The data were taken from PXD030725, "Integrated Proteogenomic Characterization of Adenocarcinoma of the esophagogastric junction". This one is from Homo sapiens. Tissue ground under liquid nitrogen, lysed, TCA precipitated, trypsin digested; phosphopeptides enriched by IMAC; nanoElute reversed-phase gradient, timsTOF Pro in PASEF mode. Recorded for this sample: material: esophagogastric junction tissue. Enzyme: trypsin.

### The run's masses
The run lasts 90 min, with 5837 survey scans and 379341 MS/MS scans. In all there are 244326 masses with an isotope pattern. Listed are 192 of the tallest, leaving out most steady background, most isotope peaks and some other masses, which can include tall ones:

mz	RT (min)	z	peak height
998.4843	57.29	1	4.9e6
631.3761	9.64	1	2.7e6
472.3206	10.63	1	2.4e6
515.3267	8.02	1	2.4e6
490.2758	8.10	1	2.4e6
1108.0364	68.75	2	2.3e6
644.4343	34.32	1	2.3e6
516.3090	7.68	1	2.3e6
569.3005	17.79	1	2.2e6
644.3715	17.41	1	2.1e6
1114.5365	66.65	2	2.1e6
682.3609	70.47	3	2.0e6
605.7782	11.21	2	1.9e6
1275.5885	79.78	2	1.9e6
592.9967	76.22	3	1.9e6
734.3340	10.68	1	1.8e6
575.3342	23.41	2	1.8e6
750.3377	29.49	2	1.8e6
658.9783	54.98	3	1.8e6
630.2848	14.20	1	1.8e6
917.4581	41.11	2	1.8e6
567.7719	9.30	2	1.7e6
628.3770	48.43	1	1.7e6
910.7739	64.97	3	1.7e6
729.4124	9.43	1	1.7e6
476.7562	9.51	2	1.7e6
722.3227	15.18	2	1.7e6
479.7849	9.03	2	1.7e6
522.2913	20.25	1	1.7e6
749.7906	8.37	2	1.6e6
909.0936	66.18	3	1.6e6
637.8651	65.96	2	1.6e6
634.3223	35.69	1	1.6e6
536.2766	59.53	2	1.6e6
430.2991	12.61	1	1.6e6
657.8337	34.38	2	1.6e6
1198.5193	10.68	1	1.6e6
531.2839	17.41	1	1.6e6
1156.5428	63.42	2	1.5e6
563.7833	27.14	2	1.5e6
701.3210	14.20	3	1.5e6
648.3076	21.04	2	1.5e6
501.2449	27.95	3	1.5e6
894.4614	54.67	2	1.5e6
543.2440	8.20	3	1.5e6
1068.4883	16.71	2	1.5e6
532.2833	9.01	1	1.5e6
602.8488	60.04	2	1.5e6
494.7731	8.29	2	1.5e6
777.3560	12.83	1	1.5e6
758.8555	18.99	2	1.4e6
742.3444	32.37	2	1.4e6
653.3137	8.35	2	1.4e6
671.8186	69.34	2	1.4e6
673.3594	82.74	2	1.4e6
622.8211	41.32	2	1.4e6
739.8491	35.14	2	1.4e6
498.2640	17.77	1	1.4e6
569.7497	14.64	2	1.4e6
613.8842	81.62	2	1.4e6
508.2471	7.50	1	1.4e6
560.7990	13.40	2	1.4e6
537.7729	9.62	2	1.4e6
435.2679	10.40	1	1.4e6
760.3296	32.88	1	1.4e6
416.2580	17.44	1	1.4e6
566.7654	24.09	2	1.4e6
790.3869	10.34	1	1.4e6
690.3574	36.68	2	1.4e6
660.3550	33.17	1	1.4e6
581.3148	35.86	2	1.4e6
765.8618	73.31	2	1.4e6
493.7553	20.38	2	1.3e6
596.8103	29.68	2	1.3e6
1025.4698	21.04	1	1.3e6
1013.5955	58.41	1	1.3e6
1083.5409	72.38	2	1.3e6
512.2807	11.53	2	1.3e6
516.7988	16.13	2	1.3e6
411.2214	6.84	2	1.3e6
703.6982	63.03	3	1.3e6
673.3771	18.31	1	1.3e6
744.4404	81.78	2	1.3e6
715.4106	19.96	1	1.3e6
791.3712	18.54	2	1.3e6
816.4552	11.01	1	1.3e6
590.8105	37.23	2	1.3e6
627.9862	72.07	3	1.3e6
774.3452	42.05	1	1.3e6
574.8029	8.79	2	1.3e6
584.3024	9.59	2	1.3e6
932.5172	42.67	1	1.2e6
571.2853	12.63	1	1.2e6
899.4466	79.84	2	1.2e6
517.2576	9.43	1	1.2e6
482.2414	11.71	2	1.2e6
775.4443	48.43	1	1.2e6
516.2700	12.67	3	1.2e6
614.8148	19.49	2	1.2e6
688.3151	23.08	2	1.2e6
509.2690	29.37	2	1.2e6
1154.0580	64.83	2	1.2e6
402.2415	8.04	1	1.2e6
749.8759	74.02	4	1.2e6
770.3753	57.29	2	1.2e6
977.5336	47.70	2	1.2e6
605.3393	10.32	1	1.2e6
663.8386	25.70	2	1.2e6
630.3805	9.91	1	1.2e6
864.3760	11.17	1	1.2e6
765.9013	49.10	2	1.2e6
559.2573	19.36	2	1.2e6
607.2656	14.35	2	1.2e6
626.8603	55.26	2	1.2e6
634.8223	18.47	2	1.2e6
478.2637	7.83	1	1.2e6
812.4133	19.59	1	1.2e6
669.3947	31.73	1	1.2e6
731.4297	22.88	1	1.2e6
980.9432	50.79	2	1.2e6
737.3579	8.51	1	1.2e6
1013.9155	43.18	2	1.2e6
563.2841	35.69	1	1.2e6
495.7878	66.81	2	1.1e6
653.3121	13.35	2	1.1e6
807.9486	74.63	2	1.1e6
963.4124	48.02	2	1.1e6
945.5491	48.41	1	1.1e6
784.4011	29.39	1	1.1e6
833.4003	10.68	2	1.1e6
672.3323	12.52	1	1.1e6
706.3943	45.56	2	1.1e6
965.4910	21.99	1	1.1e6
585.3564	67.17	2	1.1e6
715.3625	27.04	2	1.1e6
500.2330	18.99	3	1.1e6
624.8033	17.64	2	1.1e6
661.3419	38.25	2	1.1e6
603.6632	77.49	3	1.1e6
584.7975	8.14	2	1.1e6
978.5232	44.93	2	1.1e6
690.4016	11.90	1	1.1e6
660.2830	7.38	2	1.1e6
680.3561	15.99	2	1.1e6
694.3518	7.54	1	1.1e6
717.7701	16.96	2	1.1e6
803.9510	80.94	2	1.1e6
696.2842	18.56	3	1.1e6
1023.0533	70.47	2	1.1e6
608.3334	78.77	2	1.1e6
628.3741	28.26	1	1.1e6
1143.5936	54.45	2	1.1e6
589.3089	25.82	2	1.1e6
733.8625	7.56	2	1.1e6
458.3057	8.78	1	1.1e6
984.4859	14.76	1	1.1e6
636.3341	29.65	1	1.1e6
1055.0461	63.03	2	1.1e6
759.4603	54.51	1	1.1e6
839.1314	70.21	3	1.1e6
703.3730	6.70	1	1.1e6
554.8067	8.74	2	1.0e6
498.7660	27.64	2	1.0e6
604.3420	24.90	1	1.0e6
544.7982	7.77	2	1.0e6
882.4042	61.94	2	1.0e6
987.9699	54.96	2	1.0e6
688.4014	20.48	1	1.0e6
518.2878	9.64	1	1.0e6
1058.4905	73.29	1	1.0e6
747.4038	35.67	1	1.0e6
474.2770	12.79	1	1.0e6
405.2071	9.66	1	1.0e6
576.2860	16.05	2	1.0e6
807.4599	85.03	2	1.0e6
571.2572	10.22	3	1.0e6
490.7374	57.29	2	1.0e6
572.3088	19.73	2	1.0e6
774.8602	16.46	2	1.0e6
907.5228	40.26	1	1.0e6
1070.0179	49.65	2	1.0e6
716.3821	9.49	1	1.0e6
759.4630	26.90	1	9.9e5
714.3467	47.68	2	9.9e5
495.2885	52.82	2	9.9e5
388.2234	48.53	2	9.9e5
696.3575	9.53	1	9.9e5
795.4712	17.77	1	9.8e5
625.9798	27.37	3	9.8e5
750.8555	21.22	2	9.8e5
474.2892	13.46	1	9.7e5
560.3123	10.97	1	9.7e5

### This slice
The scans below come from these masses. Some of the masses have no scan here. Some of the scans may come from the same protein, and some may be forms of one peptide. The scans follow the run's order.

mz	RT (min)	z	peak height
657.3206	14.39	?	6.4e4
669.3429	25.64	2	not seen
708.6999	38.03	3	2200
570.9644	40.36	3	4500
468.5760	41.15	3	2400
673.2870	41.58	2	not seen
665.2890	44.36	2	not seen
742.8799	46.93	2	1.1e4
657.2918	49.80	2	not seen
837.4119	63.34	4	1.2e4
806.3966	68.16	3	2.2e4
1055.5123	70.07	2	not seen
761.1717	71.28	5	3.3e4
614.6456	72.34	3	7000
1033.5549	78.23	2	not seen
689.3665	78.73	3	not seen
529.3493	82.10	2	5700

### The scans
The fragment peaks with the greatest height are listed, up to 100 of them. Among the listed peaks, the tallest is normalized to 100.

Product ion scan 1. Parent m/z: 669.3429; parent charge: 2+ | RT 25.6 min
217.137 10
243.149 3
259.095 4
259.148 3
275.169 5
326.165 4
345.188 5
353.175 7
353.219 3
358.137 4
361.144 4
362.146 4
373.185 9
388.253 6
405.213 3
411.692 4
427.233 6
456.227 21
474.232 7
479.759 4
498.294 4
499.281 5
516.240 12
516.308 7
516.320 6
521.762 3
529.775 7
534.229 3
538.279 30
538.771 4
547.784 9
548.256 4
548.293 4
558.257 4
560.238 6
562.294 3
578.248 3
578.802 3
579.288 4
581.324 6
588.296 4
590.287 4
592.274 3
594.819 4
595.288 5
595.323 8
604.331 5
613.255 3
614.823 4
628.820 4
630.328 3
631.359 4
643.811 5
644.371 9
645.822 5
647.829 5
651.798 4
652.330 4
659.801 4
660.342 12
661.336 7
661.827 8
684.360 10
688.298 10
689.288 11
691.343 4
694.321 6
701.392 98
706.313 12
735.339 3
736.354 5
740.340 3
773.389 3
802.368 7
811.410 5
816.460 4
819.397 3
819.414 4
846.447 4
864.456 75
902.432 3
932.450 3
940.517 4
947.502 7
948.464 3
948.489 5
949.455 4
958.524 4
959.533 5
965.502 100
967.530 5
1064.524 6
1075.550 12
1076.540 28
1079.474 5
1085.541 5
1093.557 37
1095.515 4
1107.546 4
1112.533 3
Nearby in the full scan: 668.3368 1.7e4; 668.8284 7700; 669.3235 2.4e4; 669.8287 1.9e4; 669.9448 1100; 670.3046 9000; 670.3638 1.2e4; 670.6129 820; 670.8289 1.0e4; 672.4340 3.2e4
Fragment ions: a2+ = 217.137; y2+ = 275.169; a3+ = 345.188; b3+ = 373.185; y3+ = 388.253; b4-H2O+ = 456.227; b4+ = 474.232; y4-NH3+ = 499.281; y4+ = 516.308; y9-H2O++ = 538.279; y9-NH3++ = 538.771; y10-H2O++ = 594.819; y10-NH3++ = 595.323; y5+ = 644.371; prec-H2O++ = 660.342; y6-NH3+ = 684.360; b6+ = 694.321; y6+ = 701.392; y7+ = 864.456; y8-H2O+ = 947.502; y8-NH3+ = 948.489; y8+ = 965.502; y9-H2O+ = 1075.550; y9-NH3+ = 1076.540; y9+ = 1093.557
First choice: MLQTYGQQLQK (0.99)
Protein: Interferon-induced GTP-binding protein Mx1 (MX1, P20591)

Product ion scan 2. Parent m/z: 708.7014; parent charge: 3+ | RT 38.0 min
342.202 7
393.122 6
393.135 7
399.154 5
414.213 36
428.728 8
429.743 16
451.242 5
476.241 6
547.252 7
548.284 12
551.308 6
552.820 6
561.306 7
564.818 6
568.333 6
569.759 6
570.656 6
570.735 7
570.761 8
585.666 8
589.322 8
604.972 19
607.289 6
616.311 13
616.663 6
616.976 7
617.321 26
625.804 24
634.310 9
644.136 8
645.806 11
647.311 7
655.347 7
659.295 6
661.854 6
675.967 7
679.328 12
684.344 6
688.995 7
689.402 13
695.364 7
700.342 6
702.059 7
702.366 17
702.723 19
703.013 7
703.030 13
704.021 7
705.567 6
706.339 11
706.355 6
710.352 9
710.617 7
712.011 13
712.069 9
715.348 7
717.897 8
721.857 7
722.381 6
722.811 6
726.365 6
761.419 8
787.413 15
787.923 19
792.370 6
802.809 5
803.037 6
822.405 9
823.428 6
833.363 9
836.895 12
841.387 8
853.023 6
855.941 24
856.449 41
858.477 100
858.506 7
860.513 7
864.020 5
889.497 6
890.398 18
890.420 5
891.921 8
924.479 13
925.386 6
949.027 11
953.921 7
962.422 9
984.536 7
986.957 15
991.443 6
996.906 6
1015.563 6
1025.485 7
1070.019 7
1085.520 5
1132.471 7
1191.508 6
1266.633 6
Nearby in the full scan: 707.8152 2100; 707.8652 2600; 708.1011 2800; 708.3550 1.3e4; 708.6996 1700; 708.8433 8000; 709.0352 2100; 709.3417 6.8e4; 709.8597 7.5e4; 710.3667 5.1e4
Fragment ions: b3+ = 414.213; y7++ = 429.743; y4+ = 561.306; b10++ = 569.759; y12++ = 702.366; prec-NH3+++ = 703.030; y6+ = 761.419; y14++ = 787.413; b7+ = 822.405; y15++ = 855.941; y15++ isotope = 856.449; y7+ = 858.477; y16++ = 924.479; b11+ = 1266.633
First choice: YLHHGLTSDNKPSLSWLR (0.90)
Protein: Rho GTPase-activating protein 1 (ARHGAP1, Q07960)

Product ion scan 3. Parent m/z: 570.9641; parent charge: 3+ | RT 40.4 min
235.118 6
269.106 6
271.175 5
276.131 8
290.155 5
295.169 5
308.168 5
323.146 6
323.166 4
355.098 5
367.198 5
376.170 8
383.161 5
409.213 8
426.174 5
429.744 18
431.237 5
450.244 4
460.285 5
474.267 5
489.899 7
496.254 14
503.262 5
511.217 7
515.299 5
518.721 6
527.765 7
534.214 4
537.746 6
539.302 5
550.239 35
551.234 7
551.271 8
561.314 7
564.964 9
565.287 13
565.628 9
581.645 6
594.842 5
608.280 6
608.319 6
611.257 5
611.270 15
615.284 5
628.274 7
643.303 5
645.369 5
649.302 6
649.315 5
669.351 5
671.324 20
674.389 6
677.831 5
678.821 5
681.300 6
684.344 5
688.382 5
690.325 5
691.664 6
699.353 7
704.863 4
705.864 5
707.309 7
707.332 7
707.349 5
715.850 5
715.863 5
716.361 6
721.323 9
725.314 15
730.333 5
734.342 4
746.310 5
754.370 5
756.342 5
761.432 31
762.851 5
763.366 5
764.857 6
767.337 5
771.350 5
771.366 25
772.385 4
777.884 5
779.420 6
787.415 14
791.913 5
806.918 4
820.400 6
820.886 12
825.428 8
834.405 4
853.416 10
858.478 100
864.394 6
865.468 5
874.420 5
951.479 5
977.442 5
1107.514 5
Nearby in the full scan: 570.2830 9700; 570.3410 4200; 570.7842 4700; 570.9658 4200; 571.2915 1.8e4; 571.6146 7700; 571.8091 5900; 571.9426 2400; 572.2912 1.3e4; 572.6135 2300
Compared with scan 2, the neutral mass is about 413.21 Da lighter. Recurring here: scan 2's y4+, y6+, y7+, y7++ and y14++. Shifted by that mass: scan 2's b11+ to 853.416 (b8+ here).
Fragment ions: y2-NH3+ = 271.175; b3-H2O+ = 290.155; b3+ = 308.168; b4+ = 409.213; y7++ = 429.744; b5+ = 496.254; y4+ = 561.314; prec-H2O+++ = 564.964; prec-NH3+++ = 565.287; y10++ = 608.319; b6+ = 611.270; y5+ = 674.389; b7-H2O+ = 707.309; b7+ = 725.314; y6+ = 761.432; y14++ = 787.415; b8+ = 853.416; y7+ = 858.478
First choice: HGLTSDNKPSLSWLR (0.99)
Protein: Rho GTPase-activating protein 1 (ARHGAP1, Q07960)

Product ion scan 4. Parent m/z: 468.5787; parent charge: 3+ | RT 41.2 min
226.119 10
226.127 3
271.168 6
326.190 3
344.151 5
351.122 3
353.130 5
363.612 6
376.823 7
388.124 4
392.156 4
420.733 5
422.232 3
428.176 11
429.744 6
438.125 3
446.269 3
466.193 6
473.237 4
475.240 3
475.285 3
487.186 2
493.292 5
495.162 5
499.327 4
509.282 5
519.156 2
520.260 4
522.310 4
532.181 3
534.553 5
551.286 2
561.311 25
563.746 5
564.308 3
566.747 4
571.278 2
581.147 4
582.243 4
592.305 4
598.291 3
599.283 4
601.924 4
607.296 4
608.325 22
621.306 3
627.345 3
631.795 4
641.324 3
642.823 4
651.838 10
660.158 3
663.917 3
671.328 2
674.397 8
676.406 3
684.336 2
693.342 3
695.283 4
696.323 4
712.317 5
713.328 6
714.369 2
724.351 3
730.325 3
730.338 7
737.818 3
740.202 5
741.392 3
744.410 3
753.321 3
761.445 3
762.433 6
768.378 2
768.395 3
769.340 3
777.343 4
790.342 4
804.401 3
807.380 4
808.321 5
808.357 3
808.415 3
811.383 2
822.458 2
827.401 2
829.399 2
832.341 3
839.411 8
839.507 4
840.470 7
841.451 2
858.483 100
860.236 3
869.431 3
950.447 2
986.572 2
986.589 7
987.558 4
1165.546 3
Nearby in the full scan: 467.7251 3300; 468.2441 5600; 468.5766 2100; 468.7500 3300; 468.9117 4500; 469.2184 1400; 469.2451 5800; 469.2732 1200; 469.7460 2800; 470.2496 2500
Against scan 3, this peptide measures about 307.16 Da lighter. Recurring here: scan 3's y4+, y5+, y6+, y7+, y7++ and y10++.
Fragment ions: y7-H2O++ = 420.733; y7++ = 429.744; y4+ = 561.311; y10++ = 608.325; y11++ = 651.838; y5+ = 674.397; b7-H2O+ = 712.317; b7+ = 730.338; y6-NH3+ = 744.410; y6+ = 761.445; y7-H2O+ = 840.470; y7-NH3+ = 841.451; y7+ = 858.483; y8+ = 986.572
First choice: TSDNKPSLSWLR (0.99)
Protein: Rho GTPase-activating protein 1 (ARHGAP1, Q07960)

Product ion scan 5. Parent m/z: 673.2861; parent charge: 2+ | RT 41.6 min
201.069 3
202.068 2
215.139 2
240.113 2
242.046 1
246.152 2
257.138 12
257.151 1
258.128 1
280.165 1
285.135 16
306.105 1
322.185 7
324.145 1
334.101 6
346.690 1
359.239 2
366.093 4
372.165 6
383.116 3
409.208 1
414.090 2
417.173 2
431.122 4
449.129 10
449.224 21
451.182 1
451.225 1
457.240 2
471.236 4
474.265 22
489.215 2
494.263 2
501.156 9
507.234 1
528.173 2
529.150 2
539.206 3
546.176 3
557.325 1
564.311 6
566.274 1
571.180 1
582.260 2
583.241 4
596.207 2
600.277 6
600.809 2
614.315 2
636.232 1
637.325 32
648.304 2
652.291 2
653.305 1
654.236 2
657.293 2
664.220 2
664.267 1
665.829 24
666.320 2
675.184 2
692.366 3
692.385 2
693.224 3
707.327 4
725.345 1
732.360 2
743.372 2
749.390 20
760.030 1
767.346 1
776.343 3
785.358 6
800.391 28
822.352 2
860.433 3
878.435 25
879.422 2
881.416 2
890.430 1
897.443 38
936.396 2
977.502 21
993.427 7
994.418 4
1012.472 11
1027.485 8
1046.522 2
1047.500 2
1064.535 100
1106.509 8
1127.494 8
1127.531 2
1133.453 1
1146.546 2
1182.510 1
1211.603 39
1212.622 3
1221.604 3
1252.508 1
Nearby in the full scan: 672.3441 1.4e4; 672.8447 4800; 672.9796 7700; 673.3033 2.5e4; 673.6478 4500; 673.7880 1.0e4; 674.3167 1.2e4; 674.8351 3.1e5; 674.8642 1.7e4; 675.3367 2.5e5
Fragment ions: y2+ = 246.152; a2+ = 306.105; b2+ = 334.101; y3+ = 359.239; b3-H2O+ = 431.122; b3+ = 449.129; y7++ = 449.224; y4-NH3+ = 457.240; y4+ = 474.265; b4-H2O+ = 528.173; b4+ = 546.176; y5+ = 637.325; int(PYYDI) = 652.291; y6+ = 800.391; y7+ = 897.443; y8+ = 1012.472; y9+ = 1127.494
First choice: W(+31.99)DDPYYDIAR (0.90)
Protein: Rho GTPase-activating protein 1 (ARHGAP1, Q07960)

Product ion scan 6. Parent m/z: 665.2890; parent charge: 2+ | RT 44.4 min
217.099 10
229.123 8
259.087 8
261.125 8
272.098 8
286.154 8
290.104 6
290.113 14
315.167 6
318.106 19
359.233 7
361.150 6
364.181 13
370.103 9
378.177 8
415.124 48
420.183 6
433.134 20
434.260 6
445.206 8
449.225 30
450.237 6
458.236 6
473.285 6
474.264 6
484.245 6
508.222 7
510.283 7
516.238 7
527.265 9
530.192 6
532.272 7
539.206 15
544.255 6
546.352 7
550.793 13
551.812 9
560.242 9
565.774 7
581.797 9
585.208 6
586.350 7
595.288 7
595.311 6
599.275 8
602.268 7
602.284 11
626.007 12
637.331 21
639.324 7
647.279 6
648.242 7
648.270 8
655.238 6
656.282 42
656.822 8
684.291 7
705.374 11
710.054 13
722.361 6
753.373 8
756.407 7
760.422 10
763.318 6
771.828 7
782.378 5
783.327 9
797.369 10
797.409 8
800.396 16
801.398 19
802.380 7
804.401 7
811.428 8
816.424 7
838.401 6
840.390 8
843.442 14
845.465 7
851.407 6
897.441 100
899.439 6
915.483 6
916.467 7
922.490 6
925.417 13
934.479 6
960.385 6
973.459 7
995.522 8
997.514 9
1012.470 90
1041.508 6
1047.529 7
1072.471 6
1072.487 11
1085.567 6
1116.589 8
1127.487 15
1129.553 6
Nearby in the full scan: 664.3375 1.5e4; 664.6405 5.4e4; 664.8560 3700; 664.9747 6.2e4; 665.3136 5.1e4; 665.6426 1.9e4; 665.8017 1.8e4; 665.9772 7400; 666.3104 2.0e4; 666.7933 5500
Relative to scan 5, this peptide measures about 15.99 Da lighter. Shared peaks include scan 5's y3+, y4+, y5+, y6+, y7+, y7++, y8+ and y9+. Shifted by that mass: that scan's b2+ to 318.106, b3+ to 433.134, b4+ to 530.192.
Fragment ions: a2+ = 290.113; b2+ = 318.106; y3+ = 359.233; b3-H2O+ = 415.124; b3+ = 433.134; y7++ = 449.225; y4+ = 474.264; b4+ = 530.192; y5+ = 637.331; prec-H2O++ = 656.282; y6-H2O+ = 782.378; y6+ = 800.396; y7+ = 897.441; y8+ = 1012.470; y9+ = 1127.487
First choice: W(+15.99)DDPYYDIAR (0.90)
Protein: Rho GTPase-activating protein 1 (ARHGAP1, Q07960)

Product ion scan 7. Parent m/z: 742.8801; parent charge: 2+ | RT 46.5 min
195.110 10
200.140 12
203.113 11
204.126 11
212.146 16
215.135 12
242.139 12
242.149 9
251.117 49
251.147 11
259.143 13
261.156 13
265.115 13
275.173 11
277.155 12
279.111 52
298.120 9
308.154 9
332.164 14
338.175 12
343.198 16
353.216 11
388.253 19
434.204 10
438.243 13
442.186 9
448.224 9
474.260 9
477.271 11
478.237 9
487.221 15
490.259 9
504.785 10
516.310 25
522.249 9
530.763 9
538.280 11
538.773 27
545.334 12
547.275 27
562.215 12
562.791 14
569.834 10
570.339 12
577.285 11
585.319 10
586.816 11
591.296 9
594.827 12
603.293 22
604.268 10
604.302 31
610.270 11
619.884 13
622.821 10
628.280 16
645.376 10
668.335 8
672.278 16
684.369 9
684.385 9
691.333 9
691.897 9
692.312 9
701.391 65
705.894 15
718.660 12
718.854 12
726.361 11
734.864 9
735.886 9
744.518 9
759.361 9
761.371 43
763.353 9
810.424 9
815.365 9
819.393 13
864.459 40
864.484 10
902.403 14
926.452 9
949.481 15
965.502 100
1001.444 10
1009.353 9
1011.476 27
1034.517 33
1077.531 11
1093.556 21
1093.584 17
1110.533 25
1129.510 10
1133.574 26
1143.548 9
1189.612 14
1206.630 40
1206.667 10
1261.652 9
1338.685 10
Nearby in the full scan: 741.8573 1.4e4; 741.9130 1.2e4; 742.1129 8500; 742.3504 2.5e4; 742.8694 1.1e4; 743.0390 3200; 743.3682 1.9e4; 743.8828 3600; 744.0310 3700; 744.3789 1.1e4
Relative to scan 1, the neutral mass is about 147.07 Da heavier. The peaks in common include that scan's y2+, y3+, y4+, y6+, y7+, y8+ and y9+.
Fragment ions: a2+ = 251.117; y2+ = 275.173; b2+ = 279.111; int(LQT) = 343.198; y3+ = 388.253; y8-H2O++ = 474.260; y4+ = 516.310; y9-H2O++ = 538.280; y9-NH3++ = 538.773; y9++ = 547.275; y10-H2O++ = 594.827; b5-H2O+ = 603.293; b5-NH3+ = 604.268; y6-NH3+ = 684.369; y6+ = 701.391; y7+ = 864.459; y8+ = 965.502; y9+ = 1093.556; y10-NH3+ = 1189.612; y10+ = 1206.630
First choice: FMLQTYGQQLQK (0.99)
Protein: Interferon-induced GTP-binding protein Mx1 (MX1, P20591)

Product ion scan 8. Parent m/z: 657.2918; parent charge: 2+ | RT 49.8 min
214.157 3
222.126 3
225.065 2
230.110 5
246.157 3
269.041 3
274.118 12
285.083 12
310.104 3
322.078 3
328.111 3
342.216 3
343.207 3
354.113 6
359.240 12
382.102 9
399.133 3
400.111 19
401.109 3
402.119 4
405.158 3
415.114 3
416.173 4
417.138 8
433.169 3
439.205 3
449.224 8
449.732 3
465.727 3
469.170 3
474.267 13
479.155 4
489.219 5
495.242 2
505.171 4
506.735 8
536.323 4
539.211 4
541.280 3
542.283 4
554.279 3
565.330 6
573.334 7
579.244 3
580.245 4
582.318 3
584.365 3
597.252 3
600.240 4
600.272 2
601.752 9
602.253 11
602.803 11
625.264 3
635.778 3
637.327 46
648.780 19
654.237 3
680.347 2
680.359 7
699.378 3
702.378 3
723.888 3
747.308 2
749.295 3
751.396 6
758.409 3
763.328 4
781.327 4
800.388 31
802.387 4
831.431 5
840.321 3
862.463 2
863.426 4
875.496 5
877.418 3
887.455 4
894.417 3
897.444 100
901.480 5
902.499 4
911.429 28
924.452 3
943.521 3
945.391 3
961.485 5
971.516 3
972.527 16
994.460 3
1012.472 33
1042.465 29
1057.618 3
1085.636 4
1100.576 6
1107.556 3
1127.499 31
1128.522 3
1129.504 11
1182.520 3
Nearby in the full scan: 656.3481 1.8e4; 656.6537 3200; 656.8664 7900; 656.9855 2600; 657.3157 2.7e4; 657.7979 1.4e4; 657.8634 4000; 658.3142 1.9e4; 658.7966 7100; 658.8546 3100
Relative to scan 6, the neutral mass is about 15.99 Da lighter. The peaks in common include scan 6's y3+, y4+, y5+, y6+, y7+, y7++, y8+ and y9+. Shifted by that mass: scan 6's b3+ to 417.138.
Fragment ions: y2+ = 246.157; a2+ = 274.118; int(DDP) = 328.111; y3-NH3+ = 342.216; y3+ = 359.240; b3-H2O+ = 399.133; b3+ = 417.138; y7++ = 449.224; y4+ = 474.267; y8++ = 506.735; int(DPYY) = 539.211; y5+ = 637.327; prec-NH3++ = 648.780; y6+ = 800.388; b6+ = 840.321; y7+ = 897.444; y8-H2O+ = 994.460; y8+ = 1012.472; y9+ = 1127.499
First choice: WDDPYYDIAR (0.99)
Protein: Rho GTPase-activating protein 1 (ARHGAP1, Q07960)

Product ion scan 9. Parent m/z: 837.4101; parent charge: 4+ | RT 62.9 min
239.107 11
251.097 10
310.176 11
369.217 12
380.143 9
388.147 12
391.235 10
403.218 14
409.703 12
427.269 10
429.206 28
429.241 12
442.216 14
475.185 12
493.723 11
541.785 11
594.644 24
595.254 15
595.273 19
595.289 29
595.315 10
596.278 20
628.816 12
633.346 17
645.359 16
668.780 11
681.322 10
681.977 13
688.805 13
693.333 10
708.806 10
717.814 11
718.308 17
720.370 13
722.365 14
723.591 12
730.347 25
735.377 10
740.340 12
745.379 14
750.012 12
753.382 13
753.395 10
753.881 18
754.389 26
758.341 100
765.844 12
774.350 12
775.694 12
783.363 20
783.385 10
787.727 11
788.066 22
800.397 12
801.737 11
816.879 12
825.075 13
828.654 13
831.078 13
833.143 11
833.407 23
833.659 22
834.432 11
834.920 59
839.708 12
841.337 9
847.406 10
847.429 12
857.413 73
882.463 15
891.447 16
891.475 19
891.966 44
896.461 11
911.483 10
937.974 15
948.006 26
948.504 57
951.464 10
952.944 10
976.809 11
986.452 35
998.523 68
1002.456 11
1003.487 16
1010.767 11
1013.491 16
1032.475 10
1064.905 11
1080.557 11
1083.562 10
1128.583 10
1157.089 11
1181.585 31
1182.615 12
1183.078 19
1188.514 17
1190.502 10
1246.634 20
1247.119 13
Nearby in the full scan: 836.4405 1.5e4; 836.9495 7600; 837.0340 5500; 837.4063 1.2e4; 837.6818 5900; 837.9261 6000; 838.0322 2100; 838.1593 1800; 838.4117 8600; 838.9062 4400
Fragment ions: int(DYT) = 380.143; y4+ = 403.218; b7++ = 429.206; b8++ = 493.723; y16+++ = 594.644; b5+ = 595.289; y6+ = 645.359; b12-H2O++ = 717.814; b12-NH3++ = 718.308; y19+++ = 720.370; a6+ = 730.347; b6-H2O+ = 740.340; y14++ = 753.395; b6+ = 758.341; b13-H2O++ = 774.350; b13++ = 783.363; y21+++ = 787.727; y21+++ isotope = 788.066; b20+++ = 800.397; prec-NH3++++ = 833.143; y15++ = 834.920; y8+ = 847.406; b7+ = 857.413; y16-H2O++ = 882.463; y16++ = 891.475; y17++ = 948.006; y17++ isotope = 948.504; b8+ = 986.452; y18++ = 998.523; y20-H2O++ = 1128.583; b10+ = 1188.514
First choice: HTLDQYVESDYTLLYLHHGLTSDNKPSLS (0.99)
Protein: Rho GTPase-activating protein 1 (ARHGAP1, Q07960)

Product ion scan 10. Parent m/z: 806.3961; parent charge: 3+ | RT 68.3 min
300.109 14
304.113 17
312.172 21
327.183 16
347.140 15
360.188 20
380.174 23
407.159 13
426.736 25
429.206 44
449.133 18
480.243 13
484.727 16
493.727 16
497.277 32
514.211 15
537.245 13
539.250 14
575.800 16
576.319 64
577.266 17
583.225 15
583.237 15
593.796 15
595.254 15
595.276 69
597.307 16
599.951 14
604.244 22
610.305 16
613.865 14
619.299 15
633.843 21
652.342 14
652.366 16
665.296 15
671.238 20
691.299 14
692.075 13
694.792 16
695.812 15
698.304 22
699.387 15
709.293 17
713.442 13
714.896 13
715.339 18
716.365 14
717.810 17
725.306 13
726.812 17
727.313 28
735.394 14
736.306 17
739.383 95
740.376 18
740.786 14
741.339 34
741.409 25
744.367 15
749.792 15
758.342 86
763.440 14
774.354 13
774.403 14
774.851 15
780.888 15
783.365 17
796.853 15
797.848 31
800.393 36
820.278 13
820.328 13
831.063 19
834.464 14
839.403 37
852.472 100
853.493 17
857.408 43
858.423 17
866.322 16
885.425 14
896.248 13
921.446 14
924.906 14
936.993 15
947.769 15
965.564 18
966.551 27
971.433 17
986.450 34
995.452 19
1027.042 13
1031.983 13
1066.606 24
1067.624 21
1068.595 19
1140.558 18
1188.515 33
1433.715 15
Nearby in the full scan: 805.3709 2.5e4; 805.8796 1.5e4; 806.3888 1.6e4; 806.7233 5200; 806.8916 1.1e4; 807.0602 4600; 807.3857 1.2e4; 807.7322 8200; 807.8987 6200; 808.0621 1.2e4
Relative to scan 9, the neutral mass is about 929.44 Da lighter. The peaks in common include that scan's b5+, b6+, b7+, b7++, b8+, b8++, b10+ and b13++.
Fragment ions: y7++ = 426.736; b7++ = 429.206; b8-H2O++ = 484.727; b8++ = 493.727; b9++ = 537.245; y5+ = 576.319; b5-H2O+ = 577.266; b5+ = 595.276; y12++ = 716.365; b12-H2O++ = 717.810; b12++ = 726.812; b12++ isotope = 727.313; y6+ = 739.383; b6+ = 758.342; b13-H2O++ = 774.354; b13-NH3++ = 774.851; y13++ = 780.888; b13++ = 783.365; prec-H2O+++ = 800.393; b7-H2O+ = 839.403; y7+ = 852.472; b7+ = 857.408; b15++ = 921.446; y8+ = 965.564; b8+ = 986.450; y9+ = 1066.606; y19++ = 1140.558; b10+ = 1188.515
First choice: HTLDQYVESDYTLLYLHHGL (0.99)
Protein: Rho GTPase-activating protein 1 (ARHGAP1, Q07960)

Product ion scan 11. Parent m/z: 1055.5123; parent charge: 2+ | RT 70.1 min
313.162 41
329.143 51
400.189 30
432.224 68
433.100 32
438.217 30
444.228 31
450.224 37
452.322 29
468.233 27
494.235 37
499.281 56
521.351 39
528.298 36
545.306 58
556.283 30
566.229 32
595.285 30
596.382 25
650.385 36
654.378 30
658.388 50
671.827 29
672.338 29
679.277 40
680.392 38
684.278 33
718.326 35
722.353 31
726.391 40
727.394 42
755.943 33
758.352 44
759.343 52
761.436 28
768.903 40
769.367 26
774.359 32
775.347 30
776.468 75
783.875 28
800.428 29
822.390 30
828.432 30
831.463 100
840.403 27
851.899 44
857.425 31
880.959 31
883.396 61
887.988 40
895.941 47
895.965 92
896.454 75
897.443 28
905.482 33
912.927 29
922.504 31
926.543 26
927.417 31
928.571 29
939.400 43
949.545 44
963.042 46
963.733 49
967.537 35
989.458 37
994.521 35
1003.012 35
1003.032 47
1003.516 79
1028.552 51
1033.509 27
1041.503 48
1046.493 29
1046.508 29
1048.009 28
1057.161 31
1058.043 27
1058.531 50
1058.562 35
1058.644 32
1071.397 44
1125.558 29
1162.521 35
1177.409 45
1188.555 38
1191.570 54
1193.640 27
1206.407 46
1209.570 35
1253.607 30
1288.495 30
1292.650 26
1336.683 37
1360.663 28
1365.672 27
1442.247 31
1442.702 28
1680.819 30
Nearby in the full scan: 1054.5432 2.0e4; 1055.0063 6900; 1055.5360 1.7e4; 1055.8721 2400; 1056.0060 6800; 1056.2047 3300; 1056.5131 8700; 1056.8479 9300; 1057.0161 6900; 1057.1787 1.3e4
Against scan 10, the neutral mass is about 307.16 Da lighter. Shared peaks include that scan's b5+, b6+ and b7+. Moved by the same mass: that scan's y6+ to 432.224 (y3+ here), y7+ to 545.306 (y4+ here).
Fragment ions: y3+ = 432.224; y4+ = 545.306; b5+ = 595.285; y5+ = 658.388; b6+ = 758.352; b13-H2O++ = 774.359; y13++ = 822.390; b7-NH3+ = 840.403; b7+ = 857.425; b15-NH3++ = 912.927; y7+ = 922.504; prec-H2O++ = 1046.508; y10+ = 1253.607
First choice: HTLDQYVESDYTLLYLH (0.60)
Protein: Rho GTPase-activating protein 1 (ARHGAP1, Q07960), if the peptide is right

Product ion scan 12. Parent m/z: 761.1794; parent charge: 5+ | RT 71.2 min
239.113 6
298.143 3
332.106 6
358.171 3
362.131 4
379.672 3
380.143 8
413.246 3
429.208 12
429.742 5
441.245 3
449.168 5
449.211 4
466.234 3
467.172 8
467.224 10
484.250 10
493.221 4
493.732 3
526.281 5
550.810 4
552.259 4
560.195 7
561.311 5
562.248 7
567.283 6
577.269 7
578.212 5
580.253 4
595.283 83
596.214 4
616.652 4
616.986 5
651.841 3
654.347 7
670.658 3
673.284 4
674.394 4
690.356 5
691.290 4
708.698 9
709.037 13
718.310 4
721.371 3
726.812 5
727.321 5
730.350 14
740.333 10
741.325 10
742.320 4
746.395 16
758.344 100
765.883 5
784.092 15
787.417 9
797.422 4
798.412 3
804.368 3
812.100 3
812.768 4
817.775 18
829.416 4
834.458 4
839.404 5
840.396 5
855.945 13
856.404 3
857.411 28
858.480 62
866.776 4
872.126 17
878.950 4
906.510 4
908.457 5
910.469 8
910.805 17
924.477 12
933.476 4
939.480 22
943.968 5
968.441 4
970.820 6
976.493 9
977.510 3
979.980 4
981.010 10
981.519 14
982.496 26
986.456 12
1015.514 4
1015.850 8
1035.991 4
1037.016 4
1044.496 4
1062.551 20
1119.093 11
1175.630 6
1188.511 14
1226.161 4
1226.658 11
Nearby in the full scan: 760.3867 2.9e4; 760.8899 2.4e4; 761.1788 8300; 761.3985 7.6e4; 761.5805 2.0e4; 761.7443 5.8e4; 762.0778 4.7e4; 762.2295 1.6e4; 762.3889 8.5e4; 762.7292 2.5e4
Against scan 9, the neutral mass is about 455.25 Da heavier. Shared peaks include scan 9's b5+, b6+, b7+, b7++, b8+, b8++ and b10+. Shifted by that mass, divided by the ion's charge: scan 9's y4+ to 858.480 (y7+ here), y14++ to 981.010 (y17++ here), y15++ to 1062.551 (y18++ here), y16++ to 1119.093 (y19++ here), y16+++ to 746.395 (y19+++ here).
Fragment ions: b2+ = 239.113; b5++ = 298.143; int(ESD) = 332.106; int(DNK) = 358.171; int(DYT-H2O) = 362.131; b6++ = 379.672; int(DYT) = 380.143; b7++ = 429.208; y7++ = 429.742; b4-H2O+ = 449.211; int(SDYT) = 467.172; b4+ = 467.224; b8++ = 493.732; y9++ = 550.810; y4+ = 561.311; a5+ = 567.283; b5-H2O+ = 577.269; b5+ = 595.283; y16+++ = 616.652; y16+++ isotope = 616.986; y11++ = 651.841; y17+++ = 654.347; y5+ = 674.394; y18+++ = 708.698; y18+++ isotope = 709.037; b12-NH3++ = 718.310; b12++ = 726.812; a6+ = 730.350; b6-H2O+ = 740.333; b6-NH3+ = 741.325; y19+++ = 746.395; b6+ = 758.344; y20+++ = 784.092; y14++ = 787.417; y21+++ = 817.775; a7+ = 829.416; b7-H2O+ = 839.404; b7-NH3+ = 840.396; y15++ = 855.945; b7+ = 857.411; y7+ = 858.480; y22+++ = 872.126; y23+++ = 910.469; y23+++ isotope = 910.805; y16++ = 924.477; y24+++ = 939.480; b8-H2O+ = 968.441; y17++ = 981.010; y17++ isotope = 981.519; y25+++ = 982.496; b8+ = 986.456; y26+++ = 1015.514; y26+++ isotope = 1015.850; y18++ = 1062.551; y19++ = 1119.093; y20++ = 1175.630; b10+ = 1188.511; y21++ = 1226.161; y21++ isotope = 1226.658
First choice: HTLDQYVESDYTLLYLHHGLTSDNKPSLSWLR (0.99)
Protein: Rho GTPase-activating protein 1 (ARHGAP1, Q07960)

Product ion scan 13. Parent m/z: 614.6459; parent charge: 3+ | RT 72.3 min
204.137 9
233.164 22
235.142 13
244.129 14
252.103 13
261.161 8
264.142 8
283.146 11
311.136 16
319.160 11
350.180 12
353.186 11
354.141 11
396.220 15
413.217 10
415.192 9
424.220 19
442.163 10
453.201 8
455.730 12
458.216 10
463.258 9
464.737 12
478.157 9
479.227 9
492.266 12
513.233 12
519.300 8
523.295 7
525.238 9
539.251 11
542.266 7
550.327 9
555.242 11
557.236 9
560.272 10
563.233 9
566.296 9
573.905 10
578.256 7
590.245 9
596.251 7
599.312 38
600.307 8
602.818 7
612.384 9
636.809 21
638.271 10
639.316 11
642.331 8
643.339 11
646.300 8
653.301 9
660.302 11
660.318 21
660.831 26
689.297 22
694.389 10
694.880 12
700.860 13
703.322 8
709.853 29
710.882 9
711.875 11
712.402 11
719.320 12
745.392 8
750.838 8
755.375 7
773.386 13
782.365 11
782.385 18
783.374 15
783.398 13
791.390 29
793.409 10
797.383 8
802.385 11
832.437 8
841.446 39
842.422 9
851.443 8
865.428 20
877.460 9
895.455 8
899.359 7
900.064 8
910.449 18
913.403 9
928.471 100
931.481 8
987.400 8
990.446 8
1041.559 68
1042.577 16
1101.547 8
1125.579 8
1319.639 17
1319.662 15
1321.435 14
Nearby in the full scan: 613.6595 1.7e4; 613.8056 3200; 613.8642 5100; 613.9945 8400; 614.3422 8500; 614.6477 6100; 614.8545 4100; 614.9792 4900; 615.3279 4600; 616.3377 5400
Fragment ions: a2+ = 233.164; b2+ = 261.161; int(SEH) = 354.141; b3+ = 424.220; y8-H2O++ = 455.730; y8++ = 464.737; b4+ = 523.295; y5+ = 599.312; y10++ = 602.818; y11++ = 660.318; y6-H2O+ = 694.389; y12-H2O++ = 700.860; y12++ = 709.853; y6+ = 712.402; y13-H2O++ = 782.385; b6-H2O+ = 783.374; y13++ = 791.390; y7+ = 841.446; y8-H2O+ = 910.449; y8+ = 928.471; y9+ = 1041.559; y11+ = 1319.639
First choice: IFYVN(+0.98)YLSELSEHVK (0.98)
Protein: Rho GTPase-activating protein 1 (ARHGAP1, Q07960)

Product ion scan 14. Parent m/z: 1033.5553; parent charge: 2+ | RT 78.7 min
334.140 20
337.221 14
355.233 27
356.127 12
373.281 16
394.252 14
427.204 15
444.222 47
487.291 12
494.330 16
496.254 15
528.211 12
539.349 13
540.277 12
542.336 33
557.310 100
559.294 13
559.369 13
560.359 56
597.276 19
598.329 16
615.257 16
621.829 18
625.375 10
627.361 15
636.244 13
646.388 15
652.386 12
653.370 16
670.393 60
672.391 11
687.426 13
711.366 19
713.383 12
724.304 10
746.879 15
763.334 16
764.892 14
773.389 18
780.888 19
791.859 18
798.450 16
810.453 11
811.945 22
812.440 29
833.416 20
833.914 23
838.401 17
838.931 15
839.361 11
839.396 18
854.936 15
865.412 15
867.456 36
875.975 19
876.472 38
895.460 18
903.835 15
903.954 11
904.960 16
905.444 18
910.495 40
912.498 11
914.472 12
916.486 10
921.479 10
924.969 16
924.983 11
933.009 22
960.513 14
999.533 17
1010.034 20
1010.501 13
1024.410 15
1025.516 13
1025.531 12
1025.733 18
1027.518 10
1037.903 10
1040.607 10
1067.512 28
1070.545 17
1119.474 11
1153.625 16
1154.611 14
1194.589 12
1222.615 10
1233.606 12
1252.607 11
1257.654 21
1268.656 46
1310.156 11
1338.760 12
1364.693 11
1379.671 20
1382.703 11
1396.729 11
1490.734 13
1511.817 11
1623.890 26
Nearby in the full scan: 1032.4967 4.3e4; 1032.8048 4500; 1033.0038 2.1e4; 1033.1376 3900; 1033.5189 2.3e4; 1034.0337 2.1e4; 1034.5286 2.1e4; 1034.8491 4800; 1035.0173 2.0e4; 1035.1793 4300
Fragment ions: int(LQL) = 355.233; y3+ = 373.281; b4-NH3+ = 427.204; b4+ = 444.222; b5-NH3+ = 540.277; y4-NH3+ = 542.336; b5+ = 557.310; y4+ = 559.369; y5+ = 646.388; b6-H2O+ = 652.386; b6-NH3+ = 653.370; b6+ = 670.393; y12-NH3++ = 746.879; b7+ = 798.450; y13++ = 811.945; y13++ isotope = 812.440; b14-H2O++ = 838.401; y14-NH3++ = 867.456; y14++ = 875.975; y14++ isotope = 876.472; b8-H2O+ = 895.460; b15++ = 903.954; y7+ = 910.495; b16++ = 960.513; y8+ = 1025.531; y9+ = 1153.625; b11+ = 1257.654; y10+ = 1268.656; y11-NH3+ = 1379.671; y11+ = 1396.729; b13-NH3+ = 1490.734
First choice: AMLQLLQDKDTYSWLLK (0.99)
Protein: Interferon-induced GTP-binding protein Mx1 (MX1, P20591)

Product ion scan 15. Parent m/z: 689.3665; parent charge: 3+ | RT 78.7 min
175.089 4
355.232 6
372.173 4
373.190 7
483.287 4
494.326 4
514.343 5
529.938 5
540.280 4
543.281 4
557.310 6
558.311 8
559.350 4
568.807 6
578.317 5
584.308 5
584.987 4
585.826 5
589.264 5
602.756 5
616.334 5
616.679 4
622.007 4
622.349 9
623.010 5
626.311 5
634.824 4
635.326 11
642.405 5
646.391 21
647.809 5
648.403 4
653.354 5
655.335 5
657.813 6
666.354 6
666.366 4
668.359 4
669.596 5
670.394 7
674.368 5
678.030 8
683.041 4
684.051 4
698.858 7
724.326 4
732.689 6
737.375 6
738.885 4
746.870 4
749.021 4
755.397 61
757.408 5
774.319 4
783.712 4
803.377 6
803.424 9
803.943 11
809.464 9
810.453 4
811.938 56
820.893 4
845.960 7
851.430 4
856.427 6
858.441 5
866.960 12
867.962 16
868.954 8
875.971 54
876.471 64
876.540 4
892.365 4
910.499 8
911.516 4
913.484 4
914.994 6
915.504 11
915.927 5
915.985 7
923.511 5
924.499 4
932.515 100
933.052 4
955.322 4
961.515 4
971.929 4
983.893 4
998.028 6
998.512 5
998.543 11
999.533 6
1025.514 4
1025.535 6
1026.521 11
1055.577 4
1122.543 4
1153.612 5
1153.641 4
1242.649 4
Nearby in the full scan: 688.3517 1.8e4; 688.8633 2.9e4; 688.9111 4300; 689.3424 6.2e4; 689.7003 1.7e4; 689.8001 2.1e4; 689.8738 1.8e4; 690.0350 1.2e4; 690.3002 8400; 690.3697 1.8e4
The same neutral mass as scan 14, in a different charge state and at about the same time. Recurring here: that scan's b5+, b6+, y5+, y7+, y8+, y9+, y13++ and y14++.
Fragment ions: a2+ = 175.089; int(LQL) = 355.232; int(MLQ) = 373.190; b5-NH3+ = 540.280; b5+ = 557.310; y4+ = 559.350; y9-NH3++ = 568.807; y15+++ = 622.007; y10-NH3++ = 626.311; y10++ = 634.824; y5+ = 646.391; b6+ = 670.394; y11++ = 698.858; y12++ = 755.397; y13-NH3++ = 803.424; y6+ = 809.464; y13++ = 811.938; y14-H2O++ = 866.960; y14++ = 875.971; y14++ isotope = 876.471; y7+ = 910.499; b8+ = 913.484; y15-H2O++ = 923.511; y15++ = 932.515; y16++ = 998.028; y8+ = 1025.535; y9+ = 1153.612
First choice: AMLQLLQDKDTYSWLLK (0.99)
Protein: Interferon-induced GTP-binding protein Mx1 (MX1, P20591)

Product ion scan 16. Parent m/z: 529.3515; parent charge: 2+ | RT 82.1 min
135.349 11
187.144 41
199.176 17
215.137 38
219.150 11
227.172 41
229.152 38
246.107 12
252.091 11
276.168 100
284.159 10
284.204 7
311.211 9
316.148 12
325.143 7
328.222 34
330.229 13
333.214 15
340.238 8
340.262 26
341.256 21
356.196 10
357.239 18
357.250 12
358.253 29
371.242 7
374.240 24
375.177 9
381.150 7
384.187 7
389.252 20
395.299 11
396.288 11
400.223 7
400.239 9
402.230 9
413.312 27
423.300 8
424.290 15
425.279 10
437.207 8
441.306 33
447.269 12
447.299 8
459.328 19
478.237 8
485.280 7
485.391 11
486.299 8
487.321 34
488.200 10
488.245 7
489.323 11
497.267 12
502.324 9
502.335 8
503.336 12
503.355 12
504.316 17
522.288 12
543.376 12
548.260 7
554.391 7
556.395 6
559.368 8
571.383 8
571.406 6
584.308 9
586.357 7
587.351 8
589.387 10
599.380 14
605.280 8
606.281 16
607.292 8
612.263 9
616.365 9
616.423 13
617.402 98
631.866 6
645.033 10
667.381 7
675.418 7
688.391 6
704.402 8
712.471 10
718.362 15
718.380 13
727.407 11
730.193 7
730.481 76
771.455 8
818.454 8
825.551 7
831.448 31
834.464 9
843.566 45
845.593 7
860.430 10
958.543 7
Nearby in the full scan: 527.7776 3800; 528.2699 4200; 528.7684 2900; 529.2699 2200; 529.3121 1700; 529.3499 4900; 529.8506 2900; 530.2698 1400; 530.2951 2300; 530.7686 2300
Fragment ions: a2+ = 187.144; b2+ = 215.137; y2+ = 229.152; b3+ = 328.222; y6-NH3++ = 357.239; y3+ = 357.250; int(ILF) = 374.240; int(LFK) = 389.252; a4+ = 413.312; b4-H2O+ = 423.300; b4+ = 441.306; int(ILFK) = 502.335; y4+ = 504.316; b5+ = 554.391; y5+ = 617.402; y6+ = 730.481; y7+ = 843.566
First choice: TLLILFKPL (0.99)
Protein: Rho GTPase-activating protein 1 (ARHGAP1, Q07960)

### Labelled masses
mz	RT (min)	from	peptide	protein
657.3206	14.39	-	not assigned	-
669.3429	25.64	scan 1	MLQTYGQQLQK	MX1
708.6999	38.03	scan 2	YLHHGLTSDNKPSLSWLR	ARHGAP1
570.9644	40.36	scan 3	HGLTSDNKPSLSWLR	ARHGAP1
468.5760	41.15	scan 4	TSDNKPSLSWLR	ARHGAP1
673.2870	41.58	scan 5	W(+31.99)DDPYYDIAR	ARHGAP1
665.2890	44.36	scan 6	W(+15.99)DDPYYDIAR	ARHGAP1
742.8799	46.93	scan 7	FMLQTYGQQLQK	MX1
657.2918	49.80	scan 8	WDDPYYDIAR	ARHGAP1
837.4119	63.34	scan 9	HTLDQYVESDYTLLYLHHGLTSDNKPSLS	ARHGAP1
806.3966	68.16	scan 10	HTLDQYVESDYTLLYLHHGL	ARHGAP1
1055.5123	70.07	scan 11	HTLDQYVESDYTLLYLH (uncertain)	ARHGAP1, if the peptide is right
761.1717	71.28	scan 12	HTLDQYVESDYTLLYLHHGLTSDNKPSLSWLR	ARHGAP1
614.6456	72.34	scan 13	IFYVN(+0.98)YLSELSEHVK	ARHGAP1
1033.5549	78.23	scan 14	AMLQLLQDKDTYSWLLK	MX1
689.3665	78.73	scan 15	AMLQLLQDKDTYSWLLK	MX1
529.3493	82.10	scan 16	TLLILFKPL	ARHGAP1

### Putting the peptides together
- Scans 1, 7, 14 and 15: 3 peptides of Interferon-induced GTP-binding protein Mx1 (MX1, P20591). These scans cover residues 603-631 of its 662 residues.
- Scans 2, 3, 4, 5, 6, 8, 9, 10, 12, 13 and 16: 9 peptides of Rho GTPase-activating protein 1 (ARHGAP1, Q07960). These scans cover residues 60-69, 110-141, 169-177 and 186-200 of its 439 residues. Scan 11 may belong here too.